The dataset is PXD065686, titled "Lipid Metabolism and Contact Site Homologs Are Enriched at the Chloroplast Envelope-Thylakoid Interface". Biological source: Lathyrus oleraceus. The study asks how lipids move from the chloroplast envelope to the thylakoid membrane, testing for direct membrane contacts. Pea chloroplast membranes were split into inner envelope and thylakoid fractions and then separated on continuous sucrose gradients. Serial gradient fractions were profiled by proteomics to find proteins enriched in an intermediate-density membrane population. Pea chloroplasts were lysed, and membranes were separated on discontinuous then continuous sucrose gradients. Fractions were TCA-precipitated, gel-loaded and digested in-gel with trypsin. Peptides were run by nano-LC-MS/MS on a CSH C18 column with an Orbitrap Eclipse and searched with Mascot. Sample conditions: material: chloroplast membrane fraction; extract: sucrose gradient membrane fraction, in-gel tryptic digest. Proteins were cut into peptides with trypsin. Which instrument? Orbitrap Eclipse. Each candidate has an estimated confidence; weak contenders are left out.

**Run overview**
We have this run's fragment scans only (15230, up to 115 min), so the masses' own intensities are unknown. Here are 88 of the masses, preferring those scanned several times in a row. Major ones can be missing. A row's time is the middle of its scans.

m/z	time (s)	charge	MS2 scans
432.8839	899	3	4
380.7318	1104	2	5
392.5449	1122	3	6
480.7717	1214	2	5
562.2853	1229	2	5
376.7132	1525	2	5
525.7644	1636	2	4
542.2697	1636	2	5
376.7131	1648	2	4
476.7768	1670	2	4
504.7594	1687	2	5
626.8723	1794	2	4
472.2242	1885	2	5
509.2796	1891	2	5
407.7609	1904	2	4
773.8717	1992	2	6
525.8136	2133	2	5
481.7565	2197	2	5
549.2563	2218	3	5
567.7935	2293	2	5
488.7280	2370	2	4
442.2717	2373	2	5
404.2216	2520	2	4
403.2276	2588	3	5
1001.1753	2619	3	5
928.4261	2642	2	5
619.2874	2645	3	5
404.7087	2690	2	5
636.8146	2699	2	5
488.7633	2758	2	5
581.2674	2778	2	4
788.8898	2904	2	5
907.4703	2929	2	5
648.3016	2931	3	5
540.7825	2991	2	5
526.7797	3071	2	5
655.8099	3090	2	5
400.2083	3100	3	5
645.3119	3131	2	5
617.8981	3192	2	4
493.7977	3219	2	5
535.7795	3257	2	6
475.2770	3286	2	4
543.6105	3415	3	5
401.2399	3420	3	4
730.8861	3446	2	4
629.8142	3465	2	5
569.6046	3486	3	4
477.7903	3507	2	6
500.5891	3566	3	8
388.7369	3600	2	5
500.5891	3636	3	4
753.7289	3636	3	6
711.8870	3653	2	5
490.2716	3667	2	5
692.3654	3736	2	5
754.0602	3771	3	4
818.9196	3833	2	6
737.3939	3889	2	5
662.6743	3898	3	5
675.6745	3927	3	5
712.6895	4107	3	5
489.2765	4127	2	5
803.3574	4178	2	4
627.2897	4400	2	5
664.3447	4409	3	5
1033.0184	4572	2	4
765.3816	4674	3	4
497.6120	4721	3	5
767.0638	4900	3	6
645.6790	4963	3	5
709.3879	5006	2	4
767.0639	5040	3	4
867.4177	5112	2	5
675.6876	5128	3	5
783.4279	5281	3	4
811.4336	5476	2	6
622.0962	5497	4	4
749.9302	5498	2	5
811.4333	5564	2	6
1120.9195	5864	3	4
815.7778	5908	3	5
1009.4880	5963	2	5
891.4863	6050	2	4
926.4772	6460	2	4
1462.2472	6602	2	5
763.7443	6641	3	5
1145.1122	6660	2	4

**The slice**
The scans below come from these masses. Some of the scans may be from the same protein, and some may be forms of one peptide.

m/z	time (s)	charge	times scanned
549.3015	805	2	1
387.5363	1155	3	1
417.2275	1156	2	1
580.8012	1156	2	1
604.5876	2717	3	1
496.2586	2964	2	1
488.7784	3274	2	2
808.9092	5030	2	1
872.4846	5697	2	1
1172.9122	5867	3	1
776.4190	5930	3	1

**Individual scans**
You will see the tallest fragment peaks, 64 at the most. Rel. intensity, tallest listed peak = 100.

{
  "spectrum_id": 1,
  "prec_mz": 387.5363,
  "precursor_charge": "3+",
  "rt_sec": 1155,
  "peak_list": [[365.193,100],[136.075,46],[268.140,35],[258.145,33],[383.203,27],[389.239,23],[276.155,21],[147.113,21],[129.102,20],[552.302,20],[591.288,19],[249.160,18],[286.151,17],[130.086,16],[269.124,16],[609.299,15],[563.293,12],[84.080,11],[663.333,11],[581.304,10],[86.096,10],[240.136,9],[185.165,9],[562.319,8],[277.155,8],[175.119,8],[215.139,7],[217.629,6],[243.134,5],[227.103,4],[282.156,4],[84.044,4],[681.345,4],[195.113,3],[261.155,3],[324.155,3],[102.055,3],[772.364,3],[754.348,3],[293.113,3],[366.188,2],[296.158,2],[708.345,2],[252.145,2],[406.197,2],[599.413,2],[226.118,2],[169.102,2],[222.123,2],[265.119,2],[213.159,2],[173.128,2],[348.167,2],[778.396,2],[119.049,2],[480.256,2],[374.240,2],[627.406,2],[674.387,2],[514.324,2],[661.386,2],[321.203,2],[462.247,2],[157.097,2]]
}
Interpretation: ERPPEYLEK (0.99)
From: NADP-dependent oxidoreductase domain-containing protein (KIW84_057180, A0A9D4X0A7)
Annotation:
84.044 → E-H2O immonium
84.080 → K-NH3 immonium
86.096 → L/I immonium
102.055 → a1
129.102 → y1-H2O
130.086 → y1-NH3
136.075 → Y immonium
147.113 → y1
195.113 → int PP
215.139 → int LE-CO
227.103 → int PE
243.134 → int LE
249.160 → int YL-CO
258.145 → y2-H2O
265.119 → int EY-CO
268.140 → b2-H2O
269.124 → b2-NH3
276.155 → y2
277.155 → int YL
286.151 → b2
293.113 → int EY
324.155 → int PPE
365.193 → b3-H2O
383.203 → b3
389.239 → y3
406.197 → int EYL
462.247 → b4-H2O
480.256 → b4
552.302 → y4
581.304 → a5
591.288 → b5-H2O
609.299 → b5
663.333 → y5-H2O
681.345 → y5
754.348 → b6-H2O
772.364 → b6
778.396 → y6
Apparently also in the isolation window: LVTSLNK [z=2] - b2 213.159, y2 261.155, y3 374.240, b5 514.324, y5 562.319, y6 661.386

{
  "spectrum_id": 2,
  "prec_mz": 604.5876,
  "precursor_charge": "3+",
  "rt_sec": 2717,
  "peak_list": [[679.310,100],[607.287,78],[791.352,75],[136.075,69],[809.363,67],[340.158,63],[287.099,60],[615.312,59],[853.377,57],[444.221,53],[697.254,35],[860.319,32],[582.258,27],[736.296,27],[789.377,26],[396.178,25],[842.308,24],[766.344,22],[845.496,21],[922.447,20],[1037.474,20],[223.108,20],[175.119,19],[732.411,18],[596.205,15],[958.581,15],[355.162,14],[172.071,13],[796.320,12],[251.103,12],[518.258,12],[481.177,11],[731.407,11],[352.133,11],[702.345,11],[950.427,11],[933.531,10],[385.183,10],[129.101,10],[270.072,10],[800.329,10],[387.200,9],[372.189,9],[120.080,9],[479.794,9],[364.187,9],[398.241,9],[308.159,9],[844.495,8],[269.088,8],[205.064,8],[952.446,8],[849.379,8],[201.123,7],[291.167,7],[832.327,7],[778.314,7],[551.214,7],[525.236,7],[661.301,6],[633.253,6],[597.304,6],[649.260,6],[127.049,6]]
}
Interpretation: M[Oxidation]GFEDTYVSSPGSM[Oxidation]SGK (0.99)
From: Photosynthetic NDH subunit of subcomplex B 2, chloroplastic (KIW84_032995, A0A9D4XZ08)
Annotation:
120.080 → F immonium
129.101 → y1-H2O
136.075 → Y immonium
205.064 → b2
291.167 → y3
308.159 → y7-CH4SO^2
340.158 → y7^2
352.133 → b3
364.187 → int TYV
481.177 → b4
518.258 → y6-CH4SO
525.236 → y5
582.258 → y6
596.205 → b5
615.312 → y7-CH4SO
633.253 → b6-CH4SO
661.301 → y7-H2O
679.310 → y7
697.254 → b6
702.345 → y8-CH4SO
766.344 → y8
789.377 → y9-CH4SO
796.320 → b7-CH4SO
832.327 → a7
842.308 → b7-H2O
853.377 → y9
860.319 → b7
952.446 → y10

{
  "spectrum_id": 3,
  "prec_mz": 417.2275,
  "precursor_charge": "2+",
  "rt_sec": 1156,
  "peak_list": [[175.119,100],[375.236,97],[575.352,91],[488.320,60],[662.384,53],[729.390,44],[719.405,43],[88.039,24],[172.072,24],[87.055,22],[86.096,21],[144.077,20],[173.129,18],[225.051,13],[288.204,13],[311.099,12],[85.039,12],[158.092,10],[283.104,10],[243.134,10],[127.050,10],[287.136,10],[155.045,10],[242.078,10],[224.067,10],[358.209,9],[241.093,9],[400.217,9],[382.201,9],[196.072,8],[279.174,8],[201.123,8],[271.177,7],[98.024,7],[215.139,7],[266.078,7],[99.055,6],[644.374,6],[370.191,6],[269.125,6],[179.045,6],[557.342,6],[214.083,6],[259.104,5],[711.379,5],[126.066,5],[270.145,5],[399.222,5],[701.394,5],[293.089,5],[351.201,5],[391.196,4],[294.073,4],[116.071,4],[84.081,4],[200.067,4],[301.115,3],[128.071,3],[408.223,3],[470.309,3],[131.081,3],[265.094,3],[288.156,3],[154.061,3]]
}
Interpretation: NGSSLSLR (0.99)
From: Photosynthetic NDH subunit of subcomplex B 2, chloroplastic (KIW84_032995, A0A9D4XZ08)
Annotation:
86.096 → L/I immonium
87.055 → a1
144.077 → a2
154.061 → b2-H2O
155.045 → b2-NH3
158.092 → y1-NH3
172.072 → b2
173.129 → int SL-CO
175.119 → y1
201.123 → int SL
241.093 → b3-H2O
242.078 → b3-NH3
259.104 → b3
270.145 → int SSL-H2O
271.177 → y2-NH3
279.174 → y5-H2O^2
288.156 → int SSL
288.204 → y2
351.201 → y7-H2O^2
358.209 → y3-NH3
375.236 → y3
408.223 → parent-H2O^2
470.309 → y4-H2O
488.320 → y4
557.342 → y5-H2O
575.352 → y5
644.374 → y6-H2O
662.384 → y6
701.394 → y7-H2O
719.405 → y7

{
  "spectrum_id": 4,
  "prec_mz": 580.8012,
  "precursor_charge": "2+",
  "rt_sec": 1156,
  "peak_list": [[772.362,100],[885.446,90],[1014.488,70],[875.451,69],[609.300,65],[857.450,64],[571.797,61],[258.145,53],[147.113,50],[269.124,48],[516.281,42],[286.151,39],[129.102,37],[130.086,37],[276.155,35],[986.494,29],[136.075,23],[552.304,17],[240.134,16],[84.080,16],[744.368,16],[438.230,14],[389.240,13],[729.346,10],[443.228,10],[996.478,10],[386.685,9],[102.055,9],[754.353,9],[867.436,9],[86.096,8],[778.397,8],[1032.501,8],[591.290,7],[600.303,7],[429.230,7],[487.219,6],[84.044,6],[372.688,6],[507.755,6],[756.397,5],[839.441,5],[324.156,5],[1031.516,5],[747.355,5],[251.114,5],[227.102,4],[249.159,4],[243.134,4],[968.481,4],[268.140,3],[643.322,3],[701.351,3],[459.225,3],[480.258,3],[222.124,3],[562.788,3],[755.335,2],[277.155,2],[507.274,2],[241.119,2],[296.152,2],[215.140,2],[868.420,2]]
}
The same neutral mass as scan 1, at another charge and at about the same time. Recurring here: that scan's b4, b5, b6, y1, y2, y3, y4 and y6.
Interpretation: ERPPEYLEK (0.99)
From: NADP-dependent oxidoreductase domain-containing protein (KIW84_057180, A0A9D4X0A7)
Annotation:
84.044 → E-H2O immonium
84.080 → K-NH3 immonium
86.096 → L/I immonium
102.055 → a1
129.102 → y1-H2O
130.086 → y1-NH3
136.075 → Y immonium
147.113 → y1
215.140 → int LE-CO
227.102 → int PE
243.134 → int LE
249.159 → int YL-CO
258.145 → y2-H2O
268.140 → b2-H2O
269.124 → b2-NH3
276.155 → y2
277.155 → int YL
286.151 → b2
324.156 → int PPE
386.685 → b6^2
389.240 → y3
438.230 → y7^2
443.228 → b7^2
480.258 → b4
487.219 → int PPEY
507.274 → y8-H2O^2
516.281 → y8^2
552.304 → y4
571.797 → parent-H2O^2
591.290 → b5-H2O
600.303 → int PPEYL
609.300 → b5
729.346 → int PPEYLE
744.368 → a6
754.353 → b6-H2O
755.335 → b6-NH3
772.362 → b6
778.397 → y6
857.450 → a7
867.436 → b7-H2O
868.420 → b7-NH3
875.451 → y7
885.446 → b7
986.494 → a8
996.478 → b8-H2O
1014.488 → b8

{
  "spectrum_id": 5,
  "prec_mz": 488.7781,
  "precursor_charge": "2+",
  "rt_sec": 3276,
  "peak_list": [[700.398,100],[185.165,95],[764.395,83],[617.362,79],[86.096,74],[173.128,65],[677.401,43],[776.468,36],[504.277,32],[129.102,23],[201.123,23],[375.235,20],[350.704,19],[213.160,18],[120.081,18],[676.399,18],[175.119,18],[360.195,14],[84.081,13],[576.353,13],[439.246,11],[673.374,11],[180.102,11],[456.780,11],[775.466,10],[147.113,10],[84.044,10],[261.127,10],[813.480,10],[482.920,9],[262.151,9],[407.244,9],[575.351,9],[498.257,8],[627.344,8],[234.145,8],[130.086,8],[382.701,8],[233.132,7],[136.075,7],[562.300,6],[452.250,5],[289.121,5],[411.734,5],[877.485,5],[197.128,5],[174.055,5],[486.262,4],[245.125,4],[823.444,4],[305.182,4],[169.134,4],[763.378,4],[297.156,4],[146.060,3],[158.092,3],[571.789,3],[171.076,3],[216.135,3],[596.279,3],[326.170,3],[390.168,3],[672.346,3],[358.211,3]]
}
Interpretation: VIM[Oxidation]LELSR (0.99)
From: NAD(P)H-quinone oxidoreductase subunit H, chloroplastic (ndhH, A0A0F6NFX6)
Annotation:
84.044 → E-H2O immonium
86.096 → L/I immonium
158.092 → y1-NH3
173.128 → int LS-CO
175.119 → y1
185.165 → a2
201.123 → int LS
213.160 → b2
233.132 → int IM[Oxidation]-CO
245.125 → y2-NH3
261.127 → int IM[Oxidation]
262.151 → y2
350.704 → y6-CH4SO^2
358.211 → y3-NH3
360.195 → b3
375.235 → y3
382.701 → y6^2
390.168 → int M[Oxidation]LE
407.244 → y7-CH4SO^2
439.246 → y7^2
456.780 → parent-CH4SO^2
486.262 → y4-H2O
504.277 → y4
617.362 → y5
700.398 → y6-CH4SO
764.395 → y6
813.480 → y7-CH4SO
877.485 → y7

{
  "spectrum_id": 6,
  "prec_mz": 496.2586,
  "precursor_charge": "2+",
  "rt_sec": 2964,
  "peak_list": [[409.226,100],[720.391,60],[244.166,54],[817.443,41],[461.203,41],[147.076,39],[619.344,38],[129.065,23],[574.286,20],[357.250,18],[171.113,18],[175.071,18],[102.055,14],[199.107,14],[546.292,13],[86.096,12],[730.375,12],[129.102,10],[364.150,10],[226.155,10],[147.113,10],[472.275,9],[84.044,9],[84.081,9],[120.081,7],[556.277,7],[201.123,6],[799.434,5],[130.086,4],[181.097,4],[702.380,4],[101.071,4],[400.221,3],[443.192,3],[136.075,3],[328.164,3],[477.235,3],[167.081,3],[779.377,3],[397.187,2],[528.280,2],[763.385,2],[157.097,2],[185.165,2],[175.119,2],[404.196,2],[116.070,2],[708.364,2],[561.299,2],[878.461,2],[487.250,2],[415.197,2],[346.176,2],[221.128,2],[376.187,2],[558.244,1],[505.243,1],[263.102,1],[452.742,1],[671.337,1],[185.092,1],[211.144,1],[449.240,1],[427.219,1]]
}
Interpretation: SSPTFDLPK (0.99)
From: NAD(P)H-quinone oxidoreductase subunit H, chloroplastic (ndhH, A0A0F6NFX6)
Annotation:
84.081 → K-NH3 immonium
86.096 → L/I immonium
120.081 → F immonium
129.102 → y1-H2O
130.086 → y1-NH3
147.076 → a2
147.113 → y1
157.097 → int SP-CO
167.081 → int SP-H2O
171.113 → int PT-CO
175.071 → b2
181.097 → int PT-H2O
185.092 → int SP
199.107 → int PT
211.144 → int LP
226.155 → y2-H2O
244.166 → y2
263.102 → int FD
328.164 → int PTF-H2O
346.176 → int PTF
357.250 → y3
364.150 → int TFD
376.187 → int FDL
400.221 → y7-H2O^2
409.226 → y7^2
452.742 → y8^2
461.203 → int PTFD
472.275 → y4
477.235 → int TFDL
487.250 → parent-H2O^2
574.286 → int PTFDL
619.344 → y5
671.337 → int PTFDLP
702.380 → y6-H2O
720.391 → y6
799.434 → y7-H2O
817.443 → y7

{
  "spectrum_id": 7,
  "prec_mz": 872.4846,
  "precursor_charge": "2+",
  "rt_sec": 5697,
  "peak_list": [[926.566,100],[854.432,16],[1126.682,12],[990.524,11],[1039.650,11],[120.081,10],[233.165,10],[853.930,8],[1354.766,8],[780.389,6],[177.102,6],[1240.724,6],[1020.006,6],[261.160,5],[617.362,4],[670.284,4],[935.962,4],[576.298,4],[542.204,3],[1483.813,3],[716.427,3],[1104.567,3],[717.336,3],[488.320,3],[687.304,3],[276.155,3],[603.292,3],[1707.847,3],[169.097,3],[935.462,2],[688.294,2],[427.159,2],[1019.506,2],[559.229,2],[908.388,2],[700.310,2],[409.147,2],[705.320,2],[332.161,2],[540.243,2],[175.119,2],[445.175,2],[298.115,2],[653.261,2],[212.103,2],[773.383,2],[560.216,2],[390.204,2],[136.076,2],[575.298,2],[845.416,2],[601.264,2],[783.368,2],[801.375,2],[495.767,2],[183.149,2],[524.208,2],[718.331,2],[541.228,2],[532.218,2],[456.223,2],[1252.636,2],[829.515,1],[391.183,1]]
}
Interpretation: FLENNSIPIVELTVR (0.99)
From: Photosynthetic NDH subunit of subcomplex B 2, chloroplastic (KIW84_032995, A0A9D4XZ08)
Annotation:
120.081 → F immonium
175.119 → y1
233.165 → a2
261.160 → b2
390.204 → b3
488.320 → y4
601.264 → b5-NH3
617.362 → y5
687.304 → b6-H2O
688.294 → b6-NH3
705.320 → b6
716.427 → y6
801.375 → b7-NH3
829.515 → y7
926.566 → y8
1039.650 → y9
1126.682 → y10
1240.724 → y11
1354.766 → y12
1483.813 → y13
Apparently also in the isolation window: GFGGSGNPAYPGGPFFNPLGFGKDEK [z=3] - y2 276.155, y3 391.183, y5 576.298, y7 780.389, b10 908.388, y9 990.524, y10 1104.567

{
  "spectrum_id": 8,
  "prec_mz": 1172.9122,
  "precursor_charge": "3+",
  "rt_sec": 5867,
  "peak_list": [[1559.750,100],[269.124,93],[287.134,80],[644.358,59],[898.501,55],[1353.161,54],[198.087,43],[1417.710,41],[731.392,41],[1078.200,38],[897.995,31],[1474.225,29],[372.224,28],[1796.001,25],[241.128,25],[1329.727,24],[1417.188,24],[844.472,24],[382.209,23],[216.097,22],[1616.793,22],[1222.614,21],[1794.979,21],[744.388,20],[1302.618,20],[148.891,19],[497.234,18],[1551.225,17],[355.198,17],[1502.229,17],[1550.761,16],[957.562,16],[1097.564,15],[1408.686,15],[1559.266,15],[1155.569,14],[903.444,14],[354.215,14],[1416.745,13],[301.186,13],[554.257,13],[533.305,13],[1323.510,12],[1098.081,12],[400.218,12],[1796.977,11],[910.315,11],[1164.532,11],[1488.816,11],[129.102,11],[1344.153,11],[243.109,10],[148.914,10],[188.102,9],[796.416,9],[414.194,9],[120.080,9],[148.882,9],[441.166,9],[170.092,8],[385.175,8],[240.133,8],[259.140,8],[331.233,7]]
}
Interpretation: GGTAINGLQTC[Carbamidomethyl]SYC[Carbamidomethyl]THPPLASPFQ[Deamidated]ILSPSEAIK (0.55)
From: Photosynthetic NDH subunit of subcomplex B 2, chloroplastic (KIW84_032995, A0A9D4XZ08), if the peptide is right
Annotation:
120.080 → F immonium
129.102 → y1-H2O
188.102 → a3
198.087 → b3-H2O
216.097 → b3
259.140 → a4
269.124 → b4-H2O
287.134 → b4
331.233 → y3
372.224 → a5
382.209 → b5-H2O
400.218 → b5
497.234 → b6-NH3
554.257 → b7-NH3
644.358 → y6
731.392 → y7
844.472 → y8
898.501 → y17^2
957.562 → y9
1097.564 → y20^2
1222.614 → y22^2
1302.618 → y23^2
1344.153 → y24-H2O^2
1353.161 → y24^2
1408.686 → y25-NH3^2
1417.188 → y25^2
1488.816 → y14
1502.229 → y27^2
1550.761 → y28-NH3^2
1559.266 → y28^2
1796.001 → y17

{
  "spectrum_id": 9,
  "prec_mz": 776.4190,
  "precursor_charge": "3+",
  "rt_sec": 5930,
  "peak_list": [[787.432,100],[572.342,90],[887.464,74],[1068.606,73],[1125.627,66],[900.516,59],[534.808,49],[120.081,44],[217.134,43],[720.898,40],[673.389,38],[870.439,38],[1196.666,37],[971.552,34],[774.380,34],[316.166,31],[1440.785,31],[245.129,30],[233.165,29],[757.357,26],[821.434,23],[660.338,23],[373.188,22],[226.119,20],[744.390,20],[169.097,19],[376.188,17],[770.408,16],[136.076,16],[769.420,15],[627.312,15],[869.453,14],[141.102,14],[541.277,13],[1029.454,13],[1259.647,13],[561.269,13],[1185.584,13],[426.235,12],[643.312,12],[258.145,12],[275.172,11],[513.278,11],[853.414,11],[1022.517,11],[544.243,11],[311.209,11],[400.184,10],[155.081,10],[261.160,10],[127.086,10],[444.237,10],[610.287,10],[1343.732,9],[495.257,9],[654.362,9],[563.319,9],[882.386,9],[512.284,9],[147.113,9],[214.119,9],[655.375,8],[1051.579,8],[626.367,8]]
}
Interpretation: FLDANVNIPFAGPAINTPSLQK (0.99)
From: NADP-dependent oxidoreductase domain-containing protein (KIW84_057180, A0A9D4X0A7)
Annotation:
120.081 → F immonium
127.086 → int GP-CO
141.102 → int PA-CO
147.113 → y1
155.081 → int GP
169.097 → int PA
214.119 → int NV
217.134 → int PF-CO
226.119 → int AGP
233.165 → a2
245.129 → int PF
258.145 → y2-NH3
261.160 → b2
275.172 → y2
316.166 → int PFA
373.188 → int PFAG
376.188 → b3
400.184 → int DANV
426.235 → int INTP
534.808 → y10^2
541.277 → int PFAGPA
544.243 → b5-NH3
561.269 → b5
563.319 → y11^2
572.342 → y5
643.312 → b6-NH3
655.375 → y6-H2O
660.338 → b6
673.389 → y6
720.898 → y14^2
757.357 → b7-NH3
769.420 → y7-H2O
774.380 → b7
787.432 → y7
869.453 → b8-H2O
870.439 → b8-NH3
887.464 → b8
900.516 → y8
971.552 → y9
1051.579 → y10-NH3
1068.606 → y10
1125.627 → y11
1196.666 → y12
1259.647 → b12
1343.732 → y13
1440.785 → y14

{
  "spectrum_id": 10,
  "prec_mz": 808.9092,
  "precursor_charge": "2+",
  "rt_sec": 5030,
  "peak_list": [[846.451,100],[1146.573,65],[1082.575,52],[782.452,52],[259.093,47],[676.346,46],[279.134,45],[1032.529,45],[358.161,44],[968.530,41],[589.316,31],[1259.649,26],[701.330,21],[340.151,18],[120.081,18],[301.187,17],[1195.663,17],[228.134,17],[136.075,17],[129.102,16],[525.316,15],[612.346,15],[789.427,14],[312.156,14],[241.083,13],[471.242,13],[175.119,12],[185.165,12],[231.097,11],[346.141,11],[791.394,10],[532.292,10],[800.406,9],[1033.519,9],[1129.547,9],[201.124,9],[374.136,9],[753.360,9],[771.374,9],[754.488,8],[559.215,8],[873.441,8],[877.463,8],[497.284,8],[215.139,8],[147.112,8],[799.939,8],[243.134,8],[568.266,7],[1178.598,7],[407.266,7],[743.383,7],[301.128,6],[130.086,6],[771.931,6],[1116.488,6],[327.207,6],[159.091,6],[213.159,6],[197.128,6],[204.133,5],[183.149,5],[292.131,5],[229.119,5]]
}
Interpretation: EEVINWGLSGPM[Oxidation]LR (0.99)
From: NAD(P)H-quinone oxidoreductase subunit H, chloroplastic (ndhH, A0A0F6NFX6)
Annotation:
159.091 → W immonium
175.119 → y1
185.165 → int VI-CO
201.124 → int LS
213.159 → int VI
228.134 → int IN
229.119 → int EV
231.097 → a2
241.083 → b2-H2O
259.093 → b2
301.128 → int NW
340.151 → b3-H2O
358.161 → b3
471.242 → b4
525.316 → y5-CH4SO
532.292 → y4
568.266 → b5-NH3
589.316 → y5
612.346 → y6-CH4SO
676.346 → y6
753.360 → b6-H2O
771.374 → b6
782.452 → y8-CH4SO
789.427 → y7
800.406 → parent-NH3^2
846.451 → y8
968.530 → y9-CH4SO
1032.529 → y9
1082.575 → y10-CH4SO
1129.547 → y10-NH3
1146.573 → y10
1195.663 → y11-CH4SO
1259.649 → y11

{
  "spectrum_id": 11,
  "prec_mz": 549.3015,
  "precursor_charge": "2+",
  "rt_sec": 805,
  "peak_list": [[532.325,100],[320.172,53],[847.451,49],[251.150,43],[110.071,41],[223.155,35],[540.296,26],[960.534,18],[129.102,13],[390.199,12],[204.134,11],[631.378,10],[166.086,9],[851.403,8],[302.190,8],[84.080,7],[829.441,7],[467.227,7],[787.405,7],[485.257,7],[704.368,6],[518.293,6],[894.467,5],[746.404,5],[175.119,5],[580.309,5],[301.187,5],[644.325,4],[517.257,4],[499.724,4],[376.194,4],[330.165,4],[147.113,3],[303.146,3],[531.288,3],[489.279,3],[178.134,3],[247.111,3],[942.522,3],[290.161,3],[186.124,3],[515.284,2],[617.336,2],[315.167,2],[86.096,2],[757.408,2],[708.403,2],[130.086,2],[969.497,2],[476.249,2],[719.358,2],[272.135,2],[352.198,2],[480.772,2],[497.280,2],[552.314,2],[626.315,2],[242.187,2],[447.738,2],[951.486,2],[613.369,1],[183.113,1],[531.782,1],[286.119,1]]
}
Interpretation: HLTDLKGEGK (0.99)
From: NADP-dependent oxidoreductase domain-containing protein (KIW84_057180, A0A9D4X0A7)
Annotation:
84.080 → K-NH3 immonium
86.096 → L/I immonium
110.071 → H immonium
129.102 → y1-H2O
130.086 → y1-NH3
147.113 → y1
186.124 → y2-H2O
204.134 → y2
223.155 → a2
242.187 → int LK
251.150 → b2
315.167 → y3-H2O
330.165 → int LTD
352.198 → b3
390.199 → y4
447.738 → b8^2
467.227 → b4
476.249 → b9^2
480.772 → y9^2
518.293 → y5
540.296 → parent-H2O^2
552.314 → a5
580.309 → b5
613.369 → y6-H2O
631.378 → y6
708.403 → b6
746.404 → y7
829.441 → y8-H2O
847.451 → y8
894.467 → b8
942.522 → y9-H2O
951.486 → b9
960.534 → y9
Apparently also in the isolation window: VM[Oxidation]M[Oxidation]SQLSNR [z=2] - y1 175.119, b2 247.111, y3 376.194, y4 489.279, y5 617.336, y6 704.368, y7 851.403

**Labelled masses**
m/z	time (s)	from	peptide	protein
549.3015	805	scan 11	HLTDLKGEGK	NADP-dependent oxidoreductase domain-containing protein (A0A9D4X0A7)
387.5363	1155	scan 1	ERPPEYLEK	NADP-dependent oxidoreductase domain-containing protein (A0A9D4X0A7)
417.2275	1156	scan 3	NGSSLSLR	Photosynthetic NDH subunit of subcomplex B 2, chloroplastic (A0A9D4XZ08)
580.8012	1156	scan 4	ERPPEYLEK	NADP-dependent oxidoreductase domain-containing protein (A0A9D4X0A7)
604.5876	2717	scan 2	M[Oxidation]GFEDTYVSSPGSM[Oxidation]SGK	Photosynthetic NDH subunit of subcomplex B 2, chloroplastic (A0A9D4XZ08)
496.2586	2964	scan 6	SSPTFDLPK	ndhH
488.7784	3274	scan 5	VIM[Oxidation]LELSR	ndhH
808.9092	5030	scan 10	EEVINWGLSGPM[Oxidation]LR	ndhH
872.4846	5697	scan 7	FLENNSIPIVELTVR	Photosynthetic NDH subunit of subcomplex B 2, chloroplastic (A0A9D4XZ08)
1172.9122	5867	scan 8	GGTAINGLQTC[Carbamidomethyl]SYC[Carbamidomethyl]THPPLASPFQ[Deamidated]ILSPSEAIK (uncertain)	Photosynthetic NDH subunit of subcomplex B 2, chloroplastic (A0A9D4XZ08), if the peptide is right
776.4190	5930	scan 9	FLDANVNIPFAGPAINTPSLQK	NADP-dependent oxidoreductase domain-containing protein (A0A9D4X0A7)

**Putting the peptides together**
- Scans 1, 4, 9 and 11: 3 peptides of NADP-dependent oxidoreductase domain-containing protein (KIW84_057180, A0A9D4X0A7). These scans cover residues 124-132, 188-197 and 265-286 of its 390 residues.
- Scans 2, 3 and 7: 3 peptides of Photosynthetic NDH subunit of subcomplex B 2, chloroplastic (KIW84_032995, A0A9D4XZ08). These scans cover residues 44-66 and 301-317 of its 355 residues. Scan 8 may belong here too.
- Scans 5, 6 and 10: 3 peptides of NAD(P)H-quinone oxidoreductase subunit H, chloroplastic (ndhH, A0A0F6NFX6). These scans cover residues 103-110, 212-225 and 315-323 of its 393 residues.